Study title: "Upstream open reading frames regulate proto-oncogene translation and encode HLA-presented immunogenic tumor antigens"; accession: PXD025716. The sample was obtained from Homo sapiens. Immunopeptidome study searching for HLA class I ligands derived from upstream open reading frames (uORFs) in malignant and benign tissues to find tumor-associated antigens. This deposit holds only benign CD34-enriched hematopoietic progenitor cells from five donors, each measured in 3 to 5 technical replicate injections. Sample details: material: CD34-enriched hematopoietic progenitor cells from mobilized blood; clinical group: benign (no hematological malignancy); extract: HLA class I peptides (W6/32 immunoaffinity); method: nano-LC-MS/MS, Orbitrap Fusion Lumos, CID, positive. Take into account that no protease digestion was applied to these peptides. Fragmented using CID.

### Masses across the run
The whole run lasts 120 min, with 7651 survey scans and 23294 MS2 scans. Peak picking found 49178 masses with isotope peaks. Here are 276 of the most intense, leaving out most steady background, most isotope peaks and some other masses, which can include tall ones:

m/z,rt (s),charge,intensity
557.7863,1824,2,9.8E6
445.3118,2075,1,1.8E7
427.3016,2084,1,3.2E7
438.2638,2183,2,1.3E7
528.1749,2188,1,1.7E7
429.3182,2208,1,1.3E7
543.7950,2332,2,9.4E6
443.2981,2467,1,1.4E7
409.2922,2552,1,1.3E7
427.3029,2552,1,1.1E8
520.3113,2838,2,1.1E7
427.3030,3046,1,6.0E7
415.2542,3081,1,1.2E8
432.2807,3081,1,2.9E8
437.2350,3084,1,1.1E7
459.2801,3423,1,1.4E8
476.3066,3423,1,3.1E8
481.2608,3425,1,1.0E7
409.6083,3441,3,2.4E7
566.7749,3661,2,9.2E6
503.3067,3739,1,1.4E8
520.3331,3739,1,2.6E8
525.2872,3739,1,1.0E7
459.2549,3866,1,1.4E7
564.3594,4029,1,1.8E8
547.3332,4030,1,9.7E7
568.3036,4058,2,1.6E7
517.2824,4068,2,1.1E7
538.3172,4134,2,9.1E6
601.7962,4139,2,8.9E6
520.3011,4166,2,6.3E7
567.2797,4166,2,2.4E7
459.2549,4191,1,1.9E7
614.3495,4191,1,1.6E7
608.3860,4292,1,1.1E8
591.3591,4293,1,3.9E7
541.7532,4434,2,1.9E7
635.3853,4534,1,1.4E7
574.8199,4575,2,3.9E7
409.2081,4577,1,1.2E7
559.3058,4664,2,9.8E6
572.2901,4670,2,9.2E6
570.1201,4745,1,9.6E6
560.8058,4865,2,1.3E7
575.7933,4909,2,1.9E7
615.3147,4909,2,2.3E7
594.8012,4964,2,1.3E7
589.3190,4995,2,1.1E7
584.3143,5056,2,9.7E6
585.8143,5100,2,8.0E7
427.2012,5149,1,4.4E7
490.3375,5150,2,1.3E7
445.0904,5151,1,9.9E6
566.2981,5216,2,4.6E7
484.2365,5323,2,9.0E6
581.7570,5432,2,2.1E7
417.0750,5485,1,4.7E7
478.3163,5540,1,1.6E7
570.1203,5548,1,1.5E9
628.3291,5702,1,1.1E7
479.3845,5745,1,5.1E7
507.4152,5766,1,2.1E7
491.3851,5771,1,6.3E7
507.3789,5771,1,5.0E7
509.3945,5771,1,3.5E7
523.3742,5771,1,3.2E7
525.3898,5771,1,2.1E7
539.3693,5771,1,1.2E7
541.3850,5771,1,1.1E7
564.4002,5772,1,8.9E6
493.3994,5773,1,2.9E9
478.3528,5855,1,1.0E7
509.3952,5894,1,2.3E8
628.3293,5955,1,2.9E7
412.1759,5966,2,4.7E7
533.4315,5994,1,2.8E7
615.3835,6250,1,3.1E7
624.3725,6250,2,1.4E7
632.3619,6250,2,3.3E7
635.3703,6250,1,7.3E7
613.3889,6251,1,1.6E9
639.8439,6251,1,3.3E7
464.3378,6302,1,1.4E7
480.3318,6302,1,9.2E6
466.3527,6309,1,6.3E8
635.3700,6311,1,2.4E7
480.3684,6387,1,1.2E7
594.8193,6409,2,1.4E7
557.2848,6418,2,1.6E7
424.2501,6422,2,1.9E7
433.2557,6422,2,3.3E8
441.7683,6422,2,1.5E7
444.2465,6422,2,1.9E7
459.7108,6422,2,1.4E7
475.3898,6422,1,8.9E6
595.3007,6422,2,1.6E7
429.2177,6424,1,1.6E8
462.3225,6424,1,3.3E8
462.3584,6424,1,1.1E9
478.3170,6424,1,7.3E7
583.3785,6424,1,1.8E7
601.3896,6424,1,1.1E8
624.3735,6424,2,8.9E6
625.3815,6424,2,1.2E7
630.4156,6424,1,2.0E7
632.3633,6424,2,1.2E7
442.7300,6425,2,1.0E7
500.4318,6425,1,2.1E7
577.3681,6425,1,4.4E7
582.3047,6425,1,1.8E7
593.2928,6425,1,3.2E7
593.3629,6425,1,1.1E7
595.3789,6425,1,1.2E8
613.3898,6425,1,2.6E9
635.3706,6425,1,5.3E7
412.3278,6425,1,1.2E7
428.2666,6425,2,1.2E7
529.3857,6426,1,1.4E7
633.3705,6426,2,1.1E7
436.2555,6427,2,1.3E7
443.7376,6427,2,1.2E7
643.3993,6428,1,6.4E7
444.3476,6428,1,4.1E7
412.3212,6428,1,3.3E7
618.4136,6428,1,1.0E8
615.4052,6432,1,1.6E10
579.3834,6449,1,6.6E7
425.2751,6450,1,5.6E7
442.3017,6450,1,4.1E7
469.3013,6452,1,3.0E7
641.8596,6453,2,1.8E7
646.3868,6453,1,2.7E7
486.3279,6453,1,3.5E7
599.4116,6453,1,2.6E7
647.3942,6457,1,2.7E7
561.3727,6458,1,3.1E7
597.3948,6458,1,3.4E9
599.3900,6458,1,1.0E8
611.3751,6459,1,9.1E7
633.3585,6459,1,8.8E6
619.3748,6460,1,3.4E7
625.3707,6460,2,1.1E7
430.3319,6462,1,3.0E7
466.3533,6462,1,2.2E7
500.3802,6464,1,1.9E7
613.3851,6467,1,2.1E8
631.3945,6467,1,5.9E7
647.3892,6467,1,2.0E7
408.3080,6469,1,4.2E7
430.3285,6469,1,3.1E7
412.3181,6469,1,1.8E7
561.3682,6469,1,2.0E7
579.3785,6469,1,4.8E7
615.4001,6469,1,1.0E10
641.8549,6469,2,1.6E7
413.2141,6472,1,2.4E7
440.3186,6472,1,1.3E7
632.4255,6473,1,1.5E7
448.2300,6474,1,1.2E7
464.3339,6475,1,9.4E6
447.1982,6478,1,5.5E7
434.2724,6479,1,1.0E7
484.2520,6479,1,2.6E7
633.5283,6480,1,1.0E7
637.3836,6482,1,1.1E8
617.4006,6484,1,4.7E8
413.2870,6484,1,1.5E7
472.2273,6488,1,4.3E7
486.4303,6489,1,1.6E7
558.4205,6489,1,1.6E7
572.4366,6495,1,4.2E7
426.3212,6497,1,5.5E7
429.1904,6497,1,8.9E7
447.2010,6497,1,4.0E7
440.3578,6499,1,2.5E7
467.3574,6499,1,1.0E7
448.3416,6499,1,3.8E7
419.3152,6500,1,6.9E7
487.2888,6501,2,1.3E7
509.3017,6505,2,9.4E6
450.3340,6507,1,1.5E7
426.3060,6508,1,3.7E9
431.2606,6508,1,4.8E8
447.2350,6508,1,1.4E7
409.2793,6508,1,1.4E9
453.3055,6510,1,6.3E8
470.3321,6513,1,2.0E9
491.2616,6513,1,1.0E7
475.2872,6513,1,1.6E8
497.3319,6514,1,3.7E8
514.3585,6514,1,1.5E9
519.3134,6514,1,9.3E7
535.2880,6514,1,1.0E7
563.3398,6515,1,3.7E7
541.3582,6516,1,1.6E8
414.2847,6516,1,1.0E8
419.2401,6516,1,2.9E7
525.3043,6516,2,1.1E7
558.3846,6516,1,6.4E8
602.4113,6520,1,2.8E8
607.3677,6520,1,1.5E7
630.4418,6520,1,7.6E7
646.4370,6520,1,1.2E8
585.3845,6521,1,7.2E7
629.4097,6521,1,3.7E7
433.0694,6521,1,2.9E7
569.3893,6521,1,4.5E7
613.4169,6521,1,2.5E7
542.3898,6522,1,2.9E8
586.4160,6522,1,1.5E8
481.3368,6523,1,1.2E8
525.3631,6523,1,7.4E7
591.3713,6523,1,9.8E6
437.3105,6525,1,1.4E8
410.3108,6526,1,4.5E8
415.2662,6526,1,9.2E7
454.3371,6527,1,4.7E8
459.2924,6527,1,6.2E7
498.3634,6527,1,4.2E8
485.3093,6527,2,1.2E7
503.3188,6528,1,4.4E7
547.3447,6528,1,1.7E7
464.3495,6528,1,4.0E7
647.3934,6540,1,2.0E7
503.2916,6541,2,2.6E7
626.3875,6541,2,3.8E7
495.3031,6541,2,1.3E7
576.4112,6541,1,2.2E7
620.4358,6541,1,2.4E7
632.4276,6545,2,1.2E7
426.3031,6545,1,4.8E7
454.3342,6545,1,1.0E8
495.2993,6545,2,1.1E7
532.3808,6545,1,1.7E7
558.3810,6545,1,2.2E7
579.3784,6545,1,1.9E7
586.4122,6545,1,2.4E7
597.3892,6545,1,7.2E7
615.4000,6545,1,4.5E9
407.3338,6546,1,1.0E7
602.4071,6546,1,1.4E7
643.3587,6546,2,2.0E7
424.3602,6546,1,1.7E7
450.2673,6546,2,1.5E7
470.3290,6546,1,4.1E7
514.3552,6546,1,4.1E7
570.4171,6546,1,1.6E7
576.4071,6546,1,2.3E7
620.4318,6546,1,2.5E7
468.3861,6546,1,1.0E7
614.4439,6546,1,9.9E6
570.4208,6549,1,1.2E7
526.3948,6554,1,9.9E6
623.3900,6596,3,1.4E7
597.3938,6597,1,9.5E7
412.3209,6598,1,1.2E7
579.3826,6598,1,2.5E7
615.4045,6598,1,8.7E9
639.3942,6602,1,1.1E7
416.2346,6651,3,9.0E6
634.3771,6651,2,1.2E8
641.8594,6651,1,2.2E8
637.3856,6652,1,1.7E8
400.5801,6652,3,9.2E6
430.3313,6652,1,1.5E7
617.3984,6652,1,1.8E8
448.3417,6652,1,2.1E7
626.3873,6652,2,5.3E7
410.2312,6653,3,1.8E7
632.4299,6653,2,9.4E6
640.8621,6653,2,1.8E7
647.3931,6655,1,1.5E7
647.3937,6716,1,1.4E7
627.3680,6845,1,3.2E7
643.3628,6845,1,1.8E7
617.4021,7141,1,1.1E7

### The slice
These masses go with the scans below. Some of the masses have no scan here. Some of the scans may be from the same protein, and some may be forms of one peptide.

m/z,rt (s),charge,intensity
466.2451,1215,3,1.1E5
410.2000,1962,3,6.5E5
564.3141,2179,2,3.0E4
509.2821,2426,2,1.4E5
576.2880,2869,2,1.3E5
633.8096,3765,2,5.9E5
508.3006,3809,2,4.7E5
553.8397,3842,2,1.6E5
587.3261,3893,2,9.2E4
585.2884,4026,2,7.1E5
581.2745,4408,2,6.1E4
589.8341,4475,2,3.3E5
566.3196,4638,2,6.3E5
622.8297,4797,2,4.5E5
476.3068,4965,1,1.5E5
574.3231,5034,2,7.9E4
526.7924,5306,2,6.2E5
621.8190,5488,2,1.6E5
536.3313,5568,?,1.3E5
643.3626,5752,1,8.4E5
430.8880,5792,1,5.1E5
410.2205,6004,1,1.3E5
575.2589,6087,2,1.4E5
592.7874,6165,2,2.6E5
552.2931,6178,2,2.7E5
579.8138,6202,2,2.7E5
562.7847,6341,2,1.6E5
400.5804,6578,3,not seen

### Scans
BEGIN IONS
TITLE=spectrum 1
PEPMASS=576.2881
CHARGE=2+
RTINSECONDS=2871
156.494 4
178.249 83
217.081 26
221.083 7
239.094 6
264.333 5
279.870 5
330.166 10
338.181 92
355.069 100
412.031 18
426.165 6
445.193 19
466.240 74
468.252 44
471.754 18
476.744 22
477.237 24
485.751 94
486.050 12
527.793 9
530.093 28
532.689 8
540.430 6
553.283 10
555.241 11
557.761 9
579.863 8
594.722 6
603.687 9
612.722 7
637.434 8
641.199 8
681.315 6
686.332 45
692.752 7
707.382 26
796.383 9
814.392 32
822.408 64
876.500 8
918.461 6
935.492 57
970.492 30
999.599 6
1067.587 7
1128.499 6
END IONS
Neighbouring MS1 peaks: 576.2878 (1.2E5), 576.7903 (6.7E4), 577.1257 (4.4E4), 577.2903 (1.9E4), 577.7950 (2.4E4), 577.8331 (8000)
Annotated peaks: y2 +RY at 338.18, y3 +Q at 466.24, y5 +QI at 707.38, y6 +D at 822.41, y7 +L at 935.49, y7++ at 468.25, b2 +SE at 217.08, b3 +L at 330.17, b4 +D at 445.19, b6 +QI at 686.33, b7 +Q at 814.39, b8 +R at 970.49, b8++ at 485.75, y7-NH3 at 918.46, b5-H2O at 555.24, b7-H2O at 796.38, b8-H2O++ at 476.74, b8-NH3++ at 477.24
Leading candidate: SELDQIQRY
Match confidence: 0.99
Runners-up: none close

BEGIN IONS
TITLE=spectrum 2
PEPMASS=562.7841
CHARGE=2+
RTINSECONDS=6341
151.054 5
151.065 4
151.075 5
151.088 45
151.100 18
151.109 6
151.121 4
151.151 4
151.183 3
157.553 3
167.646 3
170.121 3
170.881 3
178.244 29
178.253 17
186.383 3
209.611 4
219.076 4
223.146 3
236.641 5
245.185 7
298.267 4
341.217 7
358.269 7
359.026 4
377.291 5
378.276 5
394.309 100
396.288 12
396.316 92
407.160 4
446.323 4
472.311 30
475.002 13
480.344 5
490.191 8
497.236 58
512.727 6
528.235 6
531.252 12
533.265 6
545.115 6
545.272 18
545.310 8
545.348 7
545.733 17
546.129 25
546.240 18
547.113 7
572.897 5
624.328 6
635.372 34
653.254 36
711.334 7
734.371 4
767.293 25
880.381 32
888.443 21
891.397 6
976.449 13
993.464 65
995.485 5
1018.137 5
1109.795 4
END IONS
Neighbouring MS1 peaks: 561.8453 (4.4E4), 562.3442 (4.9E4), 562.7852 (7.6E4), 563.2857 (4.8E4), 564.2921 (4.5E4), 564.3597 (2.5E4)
Annotated peaks: y2 +LL at 245.19, y3 +L at 358.27, y4 +N at 472.31, y5 +Y at 635.37, b4 at 490.19, b5 +Y at 653.25, b6 +N at 767.29, b7 +L at 880.38, b8 +L at 993.46, int(NLL) at 341.22
Leading candidate: SESWYNLLL
Match confidence: 0.99
Runners-up: none close

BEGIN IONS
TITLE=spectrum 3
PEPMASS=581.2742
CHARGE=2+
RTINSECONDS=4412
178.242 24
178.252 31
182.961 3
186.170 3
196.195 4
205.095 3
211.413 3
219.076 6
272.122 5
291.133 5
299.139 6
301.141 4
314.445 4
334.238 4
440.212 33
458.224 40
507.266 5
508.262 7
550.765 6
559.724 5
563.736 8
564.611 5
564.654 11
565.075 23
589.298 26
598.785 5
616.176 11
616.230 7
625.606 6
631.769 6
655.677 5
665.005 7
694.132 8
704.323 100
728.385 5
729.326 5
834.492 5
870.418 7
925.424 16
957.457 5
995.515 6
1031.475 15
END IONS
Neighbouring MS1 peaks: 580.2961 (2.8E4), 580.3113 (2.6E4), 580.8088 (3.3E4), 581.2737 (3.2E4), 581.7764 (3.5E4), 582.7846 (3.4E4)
Annotated peaks: y1 +W at 205.10, y5 at 589.30, y6 +D at 704.32, b3 +AEA at 272.12, b5 +SV at 458.22, b9 at 870.42, b10 +S at 957.46, b5-H2O at 440.21
Leading candidate: AEASVDPSLSW
Match confidence: 0.99
Runners-up: none close

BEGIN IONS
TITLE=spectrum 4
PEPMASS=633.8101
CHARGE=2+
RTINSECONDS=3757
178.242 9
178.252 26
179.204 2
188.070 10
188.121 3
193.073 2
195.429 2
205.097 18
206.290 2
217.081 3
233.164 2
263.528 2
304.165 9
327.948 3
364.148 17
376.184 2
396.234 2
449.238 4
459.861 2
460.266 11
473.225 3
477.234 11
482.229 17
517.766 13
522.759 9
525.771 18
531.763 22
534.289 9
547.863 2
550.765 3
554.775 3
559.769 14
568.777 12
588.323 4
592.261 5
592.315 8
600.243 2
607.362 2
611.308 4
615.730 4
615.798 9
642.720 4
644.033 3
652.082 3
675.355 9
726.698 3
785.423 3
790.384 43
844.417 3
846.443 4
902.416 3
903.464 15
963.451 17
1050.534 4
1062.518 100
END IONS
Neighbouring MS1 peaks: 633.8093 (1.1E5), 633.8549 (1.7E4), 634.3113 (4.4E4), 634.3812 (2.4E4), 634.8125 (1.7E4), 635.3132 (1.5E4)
Annotated peaks: y1 +W at 205.10, y2 +V at 304.17, y3 +R at 460.27, y4 +Q at 588.32, y5 +S at 675.36, y6 +D at 790.38, y7 +I at 903.46, y8 +F at 1050.53, y8++ at 525.77, b2 +SE at 217.08, b3 +F at 364.15, b4 +I at 477.23, b5 +D at 592.26, b8 +SQR at 963.45, b8++ at 482.23, b9 +V at 1062.52, b9++ at 531.76, b8-H2O++ at 473.23, b9-H2O++ at 522.76, a4 at 449.24, int(FID) at 376.18
Leading candidate: SEFIDSQRVW
Match confidence: 0.99
Runners-up: none close

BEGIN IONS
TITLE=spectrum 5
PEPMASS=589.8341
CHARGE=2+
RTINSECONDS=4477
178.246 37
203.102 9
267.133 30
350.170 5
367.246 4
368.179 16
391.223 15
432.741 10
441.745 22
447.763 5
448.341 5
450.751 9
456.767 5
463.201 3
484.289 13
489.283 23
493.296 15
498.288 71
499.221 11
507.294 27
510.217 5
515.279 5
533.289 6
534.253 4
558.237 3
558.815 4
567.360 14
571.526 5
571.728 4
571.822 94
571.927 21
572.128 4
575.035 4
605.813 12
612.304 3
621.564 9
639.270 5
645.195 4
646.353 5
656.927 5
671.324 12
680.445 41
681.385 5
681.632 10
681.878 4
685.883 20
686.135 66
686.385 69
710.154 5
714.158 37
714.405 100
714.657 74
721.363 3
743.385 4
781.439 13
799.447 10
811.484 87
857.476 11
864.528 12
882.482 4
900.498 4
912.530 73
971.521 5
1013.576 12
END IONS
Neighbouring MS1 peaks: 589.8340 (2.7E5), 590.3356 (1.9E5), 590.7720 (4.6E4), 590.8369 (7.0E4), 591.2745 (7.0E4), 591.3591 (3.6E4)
Annotated peaks: y2 +TF at 267.13, y3 +T at 368.18, y4 +M at 499.22, y5 +L at 612.30, y9++ at 533.29, b3 +IPR at 367.25, b5 +SI at 567.36, b6 +L at 680.45, b7 +M at 811.48, b8 +T at 912.53, b8++ at 456.77, b9 +T at 1013.58, b9++ at 507.29, y3-H2O at 350.17, b8-H2O++ at 447.76, b9-H2O++ at 498.29
Leading candidate: IPRSILMTTF
Match confidence: 0.99
Runners-up: none close

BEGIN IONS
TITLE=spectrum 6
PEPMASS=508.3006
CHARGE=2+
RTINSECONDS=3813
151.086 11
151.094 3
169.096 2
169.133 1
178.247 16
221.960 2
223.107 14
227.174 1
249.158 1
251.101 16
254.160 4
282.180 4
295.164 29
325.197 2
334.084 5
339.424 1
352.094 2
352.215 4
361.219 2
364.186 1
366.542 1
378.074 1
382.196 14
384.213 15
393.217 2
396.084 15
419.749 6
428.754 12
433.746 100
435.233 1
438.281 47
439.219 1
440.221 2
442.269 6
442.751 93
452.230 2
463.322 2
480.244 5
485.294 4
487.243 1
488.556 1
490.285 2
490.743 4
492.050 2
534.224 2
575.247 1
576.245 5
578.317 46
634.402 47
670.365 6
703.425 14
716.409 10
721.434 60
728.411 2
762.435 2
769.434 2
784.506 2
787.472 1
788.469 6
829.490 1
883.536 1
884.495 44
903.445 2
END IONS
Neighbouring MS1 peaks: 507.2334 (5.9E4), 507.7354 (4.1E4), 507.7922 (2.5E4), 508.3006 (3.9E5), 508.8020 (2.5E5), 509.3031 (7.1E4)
Annotated peaks: y2 +YL at 295.16, y3 +S at 382.20, y5 +PV at 578.32, y7 +AL at 762.44, b2 +RP at 254.16, b3 +A at 325.20, b4 +L at 438.28, b6 +PV at 634.40, b7 +S at 721.43, b7++ at 361.22, b8 +Y at 884.50, b8++ at 442.75, y3-H2O at 364.19, b7-H2O at 703.43, b7-H2O++ at 352.22, b8-H2O++ at 433.75, int(PA) at 169.10, int(SY-CO) at 223.11, int(SY) at 251.10, int(PAL) at 282.18
Leading candidate: RPALPVSYL
Match confidence: 0.99
Runners-up: none close

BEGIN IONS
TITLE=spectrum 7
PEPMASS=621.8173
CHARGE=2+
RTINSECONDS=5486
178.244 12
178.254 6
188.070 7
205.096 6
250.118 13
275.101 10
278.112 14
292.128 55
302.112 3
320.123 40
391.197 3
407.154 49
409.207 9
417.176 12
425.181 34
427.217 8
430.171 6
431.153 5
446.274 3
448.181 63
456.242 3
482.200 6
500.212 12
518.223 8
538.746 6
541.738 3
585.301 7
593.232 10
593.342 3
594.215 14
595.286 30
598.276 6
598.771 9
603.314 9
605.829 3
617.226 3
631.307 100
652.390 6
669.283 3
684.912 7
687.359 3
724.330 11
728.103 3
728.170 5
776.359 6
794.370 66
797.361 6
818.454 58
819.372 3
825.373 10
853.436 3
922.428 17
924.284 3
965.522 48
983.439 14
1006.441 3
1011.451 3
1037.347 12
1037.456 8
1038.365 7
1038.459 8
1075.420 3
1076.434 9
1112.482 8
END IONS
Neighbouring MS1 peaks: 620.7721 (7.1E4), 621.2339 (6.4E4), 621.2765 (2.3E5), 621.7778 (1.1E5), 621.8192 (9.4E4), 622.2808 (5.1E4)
Annotated peaks: y3 +WKL at 446.27, y6 +PFQ at 818.45, y7 +F at 965.52, b2 +NY at 278.11, b3 +F at 425.18, b6 +PFQ at 797.36, b7 +W at 983.44, a2 at 250.12, int(PFQWK) at 687.36
Leading candidate: NYFPFQWKL
Match confidence: 0.95
Runners-up: none close
Further peaks fit a co-eluting peptide: TEWTIYQDW (2+, m/z 621.28): y1 at 205.10, y2 at 320.12, b3 at 417.18, y3 at 448.18, b4 at 518.22, b5 at 631.31, y5 at 724.33, b6 at 794.37, y6 at 825.37, b7 at 922.43, y7 at 1011.45, b8 at 1037.46

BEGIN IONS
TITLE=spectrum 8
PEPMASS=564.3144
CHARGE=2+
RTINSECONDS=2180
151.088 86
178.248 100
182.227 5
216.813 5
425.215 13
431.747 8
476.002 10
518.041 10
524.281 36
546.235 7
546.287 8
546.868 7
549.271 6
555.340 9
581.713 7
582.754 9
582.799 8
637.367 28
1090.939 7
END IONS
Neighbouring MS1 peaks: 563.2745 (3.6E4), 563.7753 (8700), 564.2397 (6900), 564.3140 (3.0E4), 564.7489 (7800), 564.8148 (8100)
Annotated peaks: y3 +SYR at 425.22, y4 +V at 524.28, y5 +L at 637.37, y7-NH3++ at 431.75
Leading candidate: TFNKLVSYR
Match confidence: 0.90
Runners-up: none close

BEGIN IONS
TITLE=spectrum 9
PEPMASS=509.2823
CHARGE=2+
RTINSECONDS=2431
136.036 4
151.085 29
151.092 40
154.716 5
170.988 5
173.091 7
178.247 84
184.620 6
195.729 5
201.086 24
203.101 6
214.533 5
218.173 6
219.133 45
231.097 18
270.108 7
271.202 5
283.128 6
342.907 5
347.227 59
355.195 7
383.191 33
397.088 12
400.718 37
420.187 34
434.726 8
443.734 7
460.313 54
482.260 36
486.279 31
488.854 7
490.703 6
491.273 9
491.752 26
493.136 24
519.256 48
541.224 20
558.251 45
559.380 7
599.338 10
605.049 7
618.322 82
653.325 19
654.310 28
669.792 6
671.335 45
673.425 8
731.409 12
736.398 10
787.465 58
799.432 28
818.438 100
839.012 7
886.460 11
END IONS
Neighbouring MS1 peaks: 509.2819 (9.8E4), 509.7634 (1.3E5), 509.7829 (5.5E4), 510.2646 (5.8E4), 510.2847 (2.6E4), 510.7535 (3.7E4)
Annotated peaks: y2 +SL at 219.13, y3 +K at 347.23, y4 +I at 460.31, y5 +V at 559.38, y6 +N at 673.43, y7 +N at 787.47, b2 +TE at 231.10, b5 +NNV at 558.25, b6 +I at 671.34, b7 +K at 799.43, b8 +S at 886.46, b8++ at 443.73, b5-NH3 at 541.22, b6-H2O at 653.33, b6-NH3 at 654.31, b8-H2O++ at 434.73, a2 at 203.10
Leading candidate: TENNVIKSL
Match confidence: 0.99
Runners-up: none close
Further peaks fit a co-eluting peptide: AESIVVHTY (2+, m/z 509.76): b2 at 201.09, y2 at 283.13, y3 at 420.19, y4 at 519.26, b6 at 599.34, y5 at 618.32, y6 at 731.41, b7 at 736.40, y7 at 818.44

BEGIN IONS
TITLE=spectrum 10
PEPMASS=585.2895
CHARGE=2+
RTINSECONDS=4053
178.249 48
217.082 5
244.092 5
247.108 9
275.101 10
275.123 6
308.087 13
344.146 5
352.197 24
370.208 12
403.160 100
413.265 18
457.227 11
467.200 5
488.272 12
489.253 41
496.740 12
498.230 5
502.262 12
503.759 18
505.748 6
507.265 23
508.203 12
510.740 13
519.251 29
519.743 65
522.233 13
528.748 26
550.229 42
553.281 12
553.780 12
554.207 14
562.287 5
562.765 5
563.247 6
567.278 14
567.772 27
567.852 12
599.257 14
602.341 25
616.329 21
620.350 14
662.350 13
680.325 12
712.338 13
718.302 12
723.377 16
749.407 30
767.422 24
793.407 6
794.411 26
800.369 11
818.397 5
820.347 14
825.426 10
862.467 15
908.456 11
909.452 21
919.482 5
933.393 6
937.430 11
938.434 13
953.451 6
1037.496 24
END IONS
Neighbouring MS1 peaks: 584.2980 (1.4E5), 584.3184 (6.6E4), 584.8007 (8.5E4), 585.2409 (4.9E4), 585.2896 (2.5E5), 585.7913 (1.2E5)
Annotated peaks: y3 +HTL at 370.21, y4 +H at 507.27, y5 +L at 620.35, y6 +F at 767.42, b2 +(-17.03)-QY at 275.10, b3 +Q at 403.16, b4 +F at 550.23, b6 +LH at 800.37, b7 +H at 937.43, b8++ +T at 519.74, y3-H2O at 352.20, y4-H2O at 489.25, y5-H2O at 602.34, y6-H2O at 749.41, b8-H2O++ at 510.74, a2 at 247.11, a4 at 522.23, int(HH) at 275.12
Leading candidate: (-17.03)-QYQFLHHTL
Match confidence: 0.99
Runners-up: none close

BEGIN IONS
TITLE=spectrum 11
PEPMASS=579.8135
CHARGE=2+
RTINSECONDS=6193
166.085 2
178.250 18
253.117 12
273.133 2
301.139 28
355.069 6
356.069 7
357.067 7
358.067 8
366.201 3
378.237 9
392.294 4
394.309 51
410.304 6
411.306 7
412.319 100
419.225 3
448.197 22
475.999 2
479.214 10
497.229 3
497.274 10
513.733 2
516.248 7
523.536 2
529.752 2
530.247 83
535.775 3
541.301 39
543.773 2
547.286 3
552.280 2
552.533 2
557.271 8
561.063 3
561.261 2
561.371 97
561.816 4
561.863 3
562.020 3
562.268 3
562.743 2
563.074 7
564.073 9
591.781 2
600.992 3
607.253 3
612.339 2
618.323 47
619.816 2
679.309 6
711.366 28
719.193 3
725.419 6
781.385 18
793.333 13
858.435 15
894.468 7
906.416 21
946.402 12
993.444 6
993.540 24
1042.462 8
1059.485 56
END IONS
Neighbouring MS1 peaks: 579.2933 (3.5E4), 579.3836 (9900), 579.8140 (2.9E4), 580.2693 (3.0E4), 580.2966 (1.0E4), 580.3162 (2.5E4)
Annotated peaks: y1 +F at 166.09, y3 +LV at 378.24, y4 +Y at 541.30, y5 +A at 612.34, y6 +L at 725.42, b5 at 547.29, b6 +A at 618.32, b7 +Y at 781.39, b8 +L at 894.47, b9 +V at 993.54
Leading candidate: AYAQLAYLVF
Match confidence: 0.99
Runners-up: none close

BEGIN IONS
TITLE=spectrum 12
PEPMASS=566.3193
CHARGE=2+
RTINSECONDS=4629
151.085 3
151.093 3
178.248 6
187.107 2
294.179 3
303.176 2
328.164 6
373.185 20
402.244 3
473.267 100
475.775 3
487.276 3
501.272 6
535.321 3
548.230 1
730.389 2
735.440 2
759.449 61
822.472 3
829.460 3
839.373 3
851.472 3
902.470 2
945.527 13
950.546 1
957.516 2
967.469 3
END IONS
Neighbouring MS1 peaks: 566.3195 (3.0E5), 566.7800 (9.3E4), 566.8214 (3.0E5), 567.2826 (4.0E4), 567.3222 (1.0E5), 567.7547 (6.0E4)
Annotated peaks: y2 +QR at 303.18, y3 +V at 402.24, y6 +PFL at 759.45, y7 +W at 945.53, y7++ at 473.27, b2 +SV at 187.11, b3 +W at 373.19, b6 +PFL at 730.39, b7 +V at 829.46, b8 +Q at 957.52
Leading candidate: SVWPFLVQR
Match confidence: 0.99
Runners-up: none close

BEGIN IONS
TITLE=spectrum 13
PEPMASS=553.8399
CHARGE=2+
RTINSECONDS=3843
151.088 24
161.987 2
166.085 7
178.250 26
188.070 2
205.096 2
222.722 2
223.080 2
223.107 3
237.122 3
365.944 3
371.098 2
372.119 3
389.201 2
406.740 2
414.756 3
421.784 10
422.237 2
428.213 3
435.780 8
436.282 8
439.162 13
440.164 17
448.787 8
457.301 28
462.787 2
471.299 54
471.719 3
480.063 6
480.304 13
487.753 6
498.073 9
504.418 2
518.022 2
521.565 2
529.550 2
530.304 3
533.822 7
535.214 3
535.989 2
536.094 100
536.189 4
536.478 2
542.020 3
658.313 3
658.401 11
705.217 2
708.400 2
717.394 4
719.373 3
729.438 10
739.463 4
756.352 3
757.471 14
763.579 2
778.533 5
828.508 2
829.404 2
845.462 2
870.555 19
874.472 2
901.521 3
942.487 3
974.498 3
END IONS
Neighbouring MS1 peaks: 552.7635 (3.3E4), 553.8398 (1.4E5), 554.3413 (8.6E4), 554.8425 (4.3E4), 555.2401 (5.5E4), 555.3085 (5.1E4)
Annotated peaks: y1 +F at 166.09, y2 +A at 237.12, b4 at 530.30, b5 +K at 658.40, b6 +V at 757.47, b7 +L at 870.56, b7++ at 435.78, b8++ +A at 471.30, b6-H2O at 739.46, b8-NH3++ at 462.79, b7++ isotope at 436.28
Leading candidate: YPRLKVLAF
Match confidence: 0.99
Runners-up: none close

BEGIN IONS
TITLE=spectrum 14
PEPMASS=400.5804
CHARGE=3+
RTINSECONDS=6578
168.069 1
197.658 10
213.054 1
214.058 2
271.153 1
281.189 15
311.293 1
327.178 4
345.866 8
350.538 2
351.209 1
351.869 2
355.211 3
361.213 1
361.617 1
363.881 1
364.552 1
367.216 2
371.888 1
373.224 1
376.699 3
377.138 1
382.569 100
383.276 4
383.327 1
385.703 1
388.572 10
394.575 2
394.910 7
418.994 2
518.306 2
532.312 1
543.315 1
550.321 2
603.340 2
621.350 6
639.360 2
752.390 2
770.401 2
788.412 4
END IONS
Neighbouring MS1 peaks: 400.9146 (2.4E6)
Annotated peaks: nothing assigned
Leading candidate: no peptide assigned

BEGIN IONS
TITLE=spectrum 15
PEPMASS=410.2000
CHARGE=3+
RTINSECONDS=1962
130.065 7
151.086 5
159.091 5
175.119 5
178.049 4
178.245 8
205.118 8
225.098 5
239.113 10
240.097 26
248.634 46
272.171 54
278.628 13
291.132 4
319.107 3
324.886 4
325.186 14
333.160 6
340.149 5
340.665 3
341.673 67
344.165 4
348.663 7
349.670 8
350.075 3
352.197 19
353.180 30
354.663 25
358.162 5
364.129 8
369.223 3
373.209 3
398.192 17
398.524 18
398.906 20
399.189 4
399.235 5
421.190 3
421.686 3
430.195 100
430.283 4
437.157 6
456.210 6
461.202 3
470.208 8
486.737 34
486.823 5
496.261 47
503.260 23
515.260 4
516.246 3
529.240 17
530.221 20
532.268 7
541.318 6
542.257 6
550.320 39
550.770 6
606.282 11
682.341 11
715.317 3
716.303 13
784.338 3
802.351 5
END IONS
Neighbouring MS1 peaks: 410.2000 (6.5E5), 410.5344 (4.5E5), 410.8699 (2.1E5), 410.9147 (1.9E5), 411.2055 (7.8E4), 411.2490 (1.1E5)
Annotated peaks: y6 at 715.32, y7 +S at 802.35, y7-H2O at 784.34, b2-H2O at 239.11, b2-NH3 at 240.10, b3-H2O at 352.20, b3-NH3 at 353.18
Leading candidate: QQIGSYFGSEI
Match confidence: 0.60
Runners-up: none close

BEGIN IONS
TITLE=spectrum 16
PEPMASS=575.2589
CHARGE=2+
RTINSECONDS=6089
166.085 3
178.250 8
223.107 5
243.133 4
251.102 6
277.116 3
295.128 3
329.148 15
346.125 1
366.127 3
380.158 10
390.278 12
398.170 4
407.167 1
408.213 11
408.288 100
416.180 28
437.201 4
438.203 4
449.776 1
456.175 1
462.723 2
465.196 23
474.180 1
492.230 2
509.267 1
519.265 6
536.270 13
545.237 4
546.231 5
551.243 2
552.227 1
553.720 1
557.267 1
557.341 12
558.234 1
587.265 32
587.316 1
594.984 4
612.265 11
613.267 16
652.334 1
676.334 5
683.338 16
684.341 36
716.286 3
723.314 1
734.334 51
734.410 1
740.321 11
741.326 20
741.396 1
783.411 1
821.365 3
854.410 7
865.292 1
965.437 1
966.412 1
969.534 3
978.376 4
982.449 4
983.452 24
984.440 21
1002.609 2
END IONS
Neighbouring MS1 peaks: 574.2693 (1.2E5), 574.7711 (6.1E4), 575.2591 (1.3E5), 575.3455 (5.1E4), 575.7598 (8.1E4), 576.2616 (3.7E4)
Annotated peaks: y1 +F at 166.09, y2 +Y at 329.15, y3 +S at 416.18, y5 +IF at 676.33, b3 +DET at 346.13, b4 +Q at 474.18, b5 +I at 587.27, b6 +F at 734.33, b7 +S at 821.37, y3-H2O at 398.17, y4-H2O at 545.24, b4-H2O at 456.18, b8-H2O at 966.41
Leading candidate: DETQIFSYF
Match confidence: 0.99
Runners-up: none close
Further peaks fit a co-eluting peptide: SYDVFQLEF (2+, m/z 574.27): b2 at 251.10, y2 at 295.13, b3 at 366.13, y3 at 408.21, b4 at 465.20, y4 at 536.27, b5 at 612.27, y5 at 683.34, b6 at 740.32, b8 at 982.45

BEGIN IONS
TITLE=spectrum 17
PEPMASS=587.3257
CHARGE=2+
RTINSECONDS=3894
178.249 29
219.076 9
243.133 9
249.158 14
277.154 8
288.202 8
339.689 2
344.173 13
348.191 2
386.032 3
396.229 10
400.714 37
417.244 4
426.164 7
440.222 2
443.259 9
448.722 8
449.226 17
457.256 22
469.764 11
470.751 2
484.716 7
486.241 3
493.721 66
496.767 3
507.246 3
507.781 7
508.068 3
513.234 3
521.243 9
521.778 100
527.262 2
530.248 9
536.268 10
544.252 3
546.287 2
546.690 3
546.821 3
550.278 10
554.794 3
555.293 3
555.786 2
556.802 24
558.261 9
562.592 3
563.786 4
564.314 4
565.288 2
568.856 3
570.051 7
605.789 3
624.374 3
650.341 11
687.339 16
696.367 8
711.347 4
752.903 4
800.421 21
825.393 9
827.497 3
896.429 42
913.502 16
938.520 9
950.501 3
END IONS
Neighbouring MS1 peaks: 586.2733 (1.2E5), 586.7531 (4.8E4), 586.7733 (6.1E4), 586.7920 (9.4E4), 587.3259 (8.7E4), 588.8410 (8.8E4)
Annotated peaks: y5 at 624.37, b4 at 550.28, b5 +H at 687.34, b5++ at 344.17, b6 +L at 800.42, b6++ at 400.71, b7 +L at 913.50, b7++ at 457.26, b8++ +E at 521.78, y2-H2O at 243.13
Leading candidate: RYMVHLLEL
Match confidence: 0.99
Runners-up: none close
Further peaks fit a co-eluting peptide: LYANM(+15.99)FERL (2+, m/z 586.79): b2 at 277.15, y2 at 288.20, b3 at 348.19, y3 at 417.24, y4 at 564.31, y5 at 711.35, y6 at 825.39, y7 at 896.43

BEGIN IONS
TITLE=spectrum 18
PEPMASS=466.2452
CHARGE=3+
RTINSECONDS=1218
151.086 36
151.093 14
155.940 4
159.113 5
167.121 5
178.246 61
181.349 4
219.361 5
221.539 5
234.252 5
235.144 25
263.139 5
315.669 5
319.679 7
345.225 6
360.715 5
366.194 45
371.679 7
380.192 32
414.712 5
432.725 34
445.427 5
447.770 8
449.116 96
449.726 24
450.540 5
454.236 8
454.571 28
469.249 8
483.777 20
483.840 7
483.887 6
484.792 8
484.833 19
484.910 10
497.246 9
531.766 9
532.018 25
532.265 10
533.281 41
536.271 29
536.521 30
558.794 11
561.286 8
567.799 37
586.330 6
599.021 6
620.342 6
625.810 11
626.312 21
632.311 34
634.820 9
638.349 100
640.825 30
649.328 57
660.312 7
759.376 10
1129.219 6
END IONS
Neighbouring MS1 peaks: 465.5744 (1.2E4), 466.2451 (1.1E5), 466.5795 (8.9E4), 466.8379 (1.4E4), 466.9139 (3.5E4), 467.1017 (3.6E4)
Annotated peaks: y5 at 638.35, y5++ at 319.68, y7++ +PE at 432.73, y9++ +RN at 567.80, y10++ +Y at 649.33, b2 +VY at 263.14, b4 +RN at 533.28, b5++ +P at 315.67, b6 +E at 759.38, b6++ at 380.19, b8++ +SF at 497.25, b9++ +K at 561.29, b10++ +E at 625.81, y5-H2O at 620.34, y9-H2O++ at 558.79, b6-NH3++ at 371.68, a2 at 235.14
Leading candidate: VYRNPESFKEK
Match confidence: 0.99
Runners-up: none close

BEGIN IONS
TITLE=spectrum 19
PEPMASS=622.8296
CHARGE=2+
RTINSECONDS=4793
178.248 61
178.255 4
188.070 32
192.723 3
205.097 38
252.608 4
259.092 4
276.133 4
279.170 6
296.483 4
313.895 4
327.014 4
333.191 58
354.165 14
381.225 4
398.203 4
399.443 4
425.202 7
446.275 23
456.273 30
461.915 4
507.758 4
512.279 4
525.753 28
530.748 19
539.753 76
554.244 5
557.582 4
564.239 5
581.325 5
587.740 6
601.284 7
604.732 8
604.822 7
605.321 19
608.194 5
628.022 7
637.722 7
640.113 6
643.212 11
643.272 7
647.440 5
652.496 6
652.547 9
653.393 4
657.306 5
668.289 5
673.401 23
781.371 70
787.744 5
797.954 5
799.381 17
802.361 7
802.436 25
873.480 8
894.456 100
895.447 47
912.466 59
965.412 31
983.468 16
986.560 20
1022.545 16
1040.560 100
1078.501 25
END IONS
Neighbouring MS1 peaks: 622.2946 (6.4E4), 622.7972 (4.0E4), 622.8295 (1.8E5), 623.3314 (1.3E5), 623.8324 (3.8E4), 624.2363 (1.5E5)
Annotated peaks: y1 +W at 205.10, y2 +K at 333.19, y3 +L at 446.28, y5 +NI at 673.40, y6 +E at 802.44, y7 +A at 873.48, y8 +L at 986.56, b2 +EE at 259.09, b7 at 799.38, b8 +L at 912.47, b9 +K at 1040.56, b3-H2O at 354.17, b4-H2O at 425.20, b5-H2O at 554.24, b6-H2O at 668.29, b7-H2O at 781.37, b8-H2O at 894.46, b9-H2O at 1022.55
Leading candidate: EELAENILKW
Match confidence: 0.99
Runners-up: none close

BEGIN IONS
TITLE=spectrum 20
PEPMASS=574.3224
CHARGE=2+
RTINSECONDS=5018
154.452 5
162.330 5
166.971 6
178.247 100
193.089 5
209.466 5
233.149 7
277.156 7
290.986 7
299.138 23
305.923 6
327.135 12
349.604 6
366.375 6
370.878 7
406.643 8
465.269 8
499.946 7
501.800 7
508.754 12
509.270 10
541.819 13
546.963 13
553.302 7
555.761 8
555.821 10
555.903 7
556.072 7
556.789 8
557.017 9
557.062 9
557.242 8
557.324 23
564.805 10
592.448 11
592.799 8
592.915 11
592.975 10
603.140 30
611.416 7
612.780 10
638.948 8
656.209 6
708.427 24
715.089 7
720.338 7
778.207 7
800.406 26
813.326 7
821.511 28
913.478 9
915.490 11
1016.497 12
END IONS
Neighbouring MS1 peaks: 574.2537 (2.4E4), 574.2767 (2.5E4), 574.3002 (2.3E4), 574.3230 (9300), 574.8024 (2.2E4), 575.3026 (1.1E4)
Annotated peaks: y2 +TL at 233.15, y6 at 708.43, y7 +I at 821.51, b2 +YY at 327.14, b7 at 915.49, a2 at 299.14
Leading candidate: YYISFLKTL
Match confidence: 0.90
Runners-up: none close

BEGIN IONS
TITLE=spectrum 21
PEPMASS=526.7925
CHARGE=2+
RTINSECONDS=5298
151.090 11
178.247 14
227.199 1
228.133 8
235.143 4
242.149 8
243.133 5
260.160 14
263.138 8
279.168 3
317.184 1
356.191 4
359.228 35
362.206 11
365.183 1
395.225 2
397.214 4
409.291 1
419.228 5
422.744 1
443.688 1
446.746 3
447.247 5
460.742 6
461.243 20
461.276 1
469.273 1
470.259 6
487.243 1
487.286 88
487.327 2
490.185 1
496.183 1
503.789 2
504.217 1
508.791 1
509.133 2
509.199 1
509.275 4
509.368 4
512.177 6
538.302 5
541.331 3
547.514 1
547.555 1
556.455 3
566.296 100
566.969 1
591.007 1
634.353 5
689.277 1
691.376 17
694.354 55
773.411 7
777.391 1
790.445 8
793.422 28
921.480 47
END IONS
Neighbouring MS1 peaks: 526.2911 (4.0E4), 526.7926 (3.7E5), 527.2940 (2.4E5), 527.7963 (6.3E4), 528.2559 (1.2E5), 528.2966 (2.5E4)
Annotated peaks: y2 +QL at 260.16, y3 +V at 359.23, y4 +Q at 487.29, y5 +F at 634.35, y6 +G at 691.38, y7 +V at 790.45, b2 +VY at 263.14, b3 +V at 362.21, b4 +G at 419.23, b5 +F at 566.30, b6 +Q at 694.35, b7 +V at 793.42, b8 +Q at 921.48, y2-H2O at 242.15, y2-NH3 at 243.13, y4-H2O at 469.27, y4-NH3 at 470.26, y7-NH3 at 773.41, a2 at 235.14, a5 at 538.30, int(QV) at 228.13, int(QVQ) at 356.19
Leading candidate: VYVGFQVQL
Match confidence: 0.99
Runners-up: none close

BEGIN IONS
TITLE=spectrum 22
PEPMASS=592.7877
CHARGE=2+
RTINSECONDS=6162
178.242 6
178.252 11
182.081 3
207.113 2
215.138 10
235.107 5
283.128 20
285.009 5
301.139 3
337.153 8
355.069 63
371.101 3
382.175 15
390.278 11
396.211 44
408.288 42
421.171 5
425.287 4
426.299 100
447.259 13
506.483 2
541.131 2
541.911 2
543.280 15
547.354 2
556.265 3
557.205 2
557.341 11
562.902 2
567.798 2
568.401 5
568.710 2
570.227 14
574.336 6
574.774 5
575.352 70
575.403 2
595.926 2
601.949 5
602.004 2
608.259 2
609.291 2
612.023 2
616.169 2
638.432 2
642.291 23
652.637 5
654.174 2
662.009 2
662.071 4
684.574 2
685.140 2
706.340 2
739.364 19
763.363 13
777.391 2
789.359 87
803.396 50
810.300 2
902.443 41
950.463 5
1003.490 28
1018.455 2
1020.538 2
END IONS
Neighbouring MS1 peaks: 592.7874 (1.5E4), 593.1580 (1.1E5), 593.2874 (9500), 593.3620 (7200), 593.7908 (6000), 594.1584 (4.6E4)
Annotated peaks: y1 +Y at 182.08, y2 +T at 283.13, y3 +I at 396.21, y4 +F at 543.28, y5 +Y at 706.34, y6 +P at 803.40, y7 +F at 950.46, b2 +AY at 235.11, b3 +F at 382.18, b5 +PY at 642.29, b6 +F at 789.36, b7 +I at 902.44, b8 +T at 1003.49, a2 at 207.11, int(IT) at 215.14
Leading candidate: AYFPYFITY
Match confidence: 0.99
Runners-up: none close

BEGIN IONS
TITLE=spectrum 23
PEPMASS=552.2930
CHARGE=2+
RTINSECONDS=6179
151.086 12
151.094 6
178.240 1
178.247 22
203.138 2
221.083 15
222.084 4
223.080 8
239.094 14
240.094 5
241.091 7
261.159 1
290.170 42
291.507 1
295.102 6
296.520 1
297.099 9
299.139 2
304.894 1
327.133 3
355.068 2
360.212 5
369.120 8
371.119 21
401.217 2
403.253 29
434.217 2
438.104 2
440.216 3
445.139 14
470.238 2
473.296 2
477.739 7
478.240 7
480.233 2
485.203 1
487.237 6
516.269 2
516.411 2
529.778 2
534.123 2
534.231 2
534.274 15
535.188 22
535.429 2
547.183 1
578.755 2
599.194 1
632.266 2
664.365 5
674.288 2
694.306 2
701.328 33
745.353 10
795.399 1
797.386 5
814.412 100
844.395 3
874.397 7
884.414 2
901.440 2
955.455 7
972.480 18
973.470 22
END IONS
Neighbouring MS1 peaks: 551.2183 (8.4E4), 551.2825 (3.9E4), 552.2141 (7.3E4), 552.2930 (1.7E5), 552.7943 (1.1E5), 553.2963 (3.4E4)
Annotated peaks: y2 +AI at 203.14, y3 +S at 290.17, y4 +I at 403.25, y6 +NF at 664.37, b2 +YY at 327.13, b3 +L at 440.22, b5 +NF at 701.33, b6 +I at 814.41, b7 +S at 901.44, b8 +A at 972.48, b6-NH3 at 797.39, b7-NH3 at 884.41, b8-NH3 at 955.46, a2 at 299.14, int(FI) at 261.16
Leading candidate: YYLNFISAI
Match confidence: 0.99
Runners-up: none close
Further peaks fit a co-eluting peptide: YYASFLEVL (2+, m/z 552.78): y3 at 360.21, y4 at 473.30, b4 at 485.20, b5 at 632.27, b6 at 745.35, b7 at 874.40, b8 at 973.47

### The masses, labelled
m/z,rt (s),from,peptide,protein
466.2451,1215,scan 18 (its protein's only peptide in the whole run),VYRNPESFKEK,HIGD2A (rests on one peptide)
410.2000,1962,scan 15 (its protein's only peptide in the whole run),QQIGSYFGSEI (uncertain),"ITGA11, if the peptide is right (rests on one peptide)"
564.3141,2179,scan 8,TFNKLVSYR,DNMT3B
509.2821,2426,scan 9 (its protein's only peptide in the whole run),TENNVIKSL,CCP110 (rests on one peptide)
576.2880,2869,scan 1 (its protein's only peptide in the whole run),SELDQIQRY,C2CD3 (rests on one peptide)
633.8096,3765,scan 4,SEFIDSQRVW,PRPF8
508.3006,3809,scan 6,RPALPVSYL,LENG8
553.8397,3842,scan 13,YPRLKVLAF,TMEM214
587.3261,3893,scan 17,RYMVHLLEL,HAUS2
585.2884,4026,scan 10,(-17.03)-QYQFLHHTL,PTPN7
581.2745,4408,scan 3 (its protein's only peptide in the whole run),AEASVDPSLSW,UTP3 (rests on one peptide)
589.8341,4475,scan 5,IPRSILMTTF,DDB1
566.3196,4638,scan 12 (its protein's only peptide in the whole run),SVWPFLVQR,MTMR8 (rests on one peptide)
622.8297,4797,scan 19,EELAENILKW,HAUS2
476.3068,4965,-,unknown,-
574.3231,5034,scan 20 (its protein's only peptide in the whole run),YYISFLKTL,CLEC16A (rests on one peptide)
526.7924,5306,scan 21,VYVGFQVQL,PRPF8
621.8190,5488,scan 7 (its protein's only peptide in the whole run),NYFPFQWKL,HGSNAT (rests on one peptide)
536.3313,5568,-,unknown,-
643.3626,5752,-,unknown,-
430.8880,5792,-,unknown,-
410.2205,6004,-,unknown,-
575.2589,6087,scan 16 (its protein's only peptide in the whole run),DETQIFSYF,NIFK (rests on one peptide)
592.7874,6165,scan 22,AYFPYFITY,TMEM147
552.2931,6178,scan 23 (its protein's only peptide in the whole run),YYLNFISAI,SCFD1 (rests on one peptide)
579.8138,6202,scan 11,AYAQLAYLVF,PKD2
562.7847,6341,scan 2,SESWYNLLL,DDB1
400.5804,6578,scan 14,unknown,-

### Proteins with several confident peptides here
- Scans 2 and 5: 2 peptides of DNA damage-binding protein 1 (DDB1, Q16531). These scans cover residues 587-596 and 1044-1052 of its 1140 residues.
- Scans 4 and 21: 2 peptides of Pre-mRNA-processing-splicing factor 8 (PRPF8, Q6P2Q9). These scans cover residues 1377-1386 and 1547-1555 of its 2335 residues.
- Scans 17 and 19: 2 peptides of HAUS augmin-like complex subunit 2 (HAUS2, Q9NVX0). These scans cover residues 130-138 and 181-190 of its 235 residues.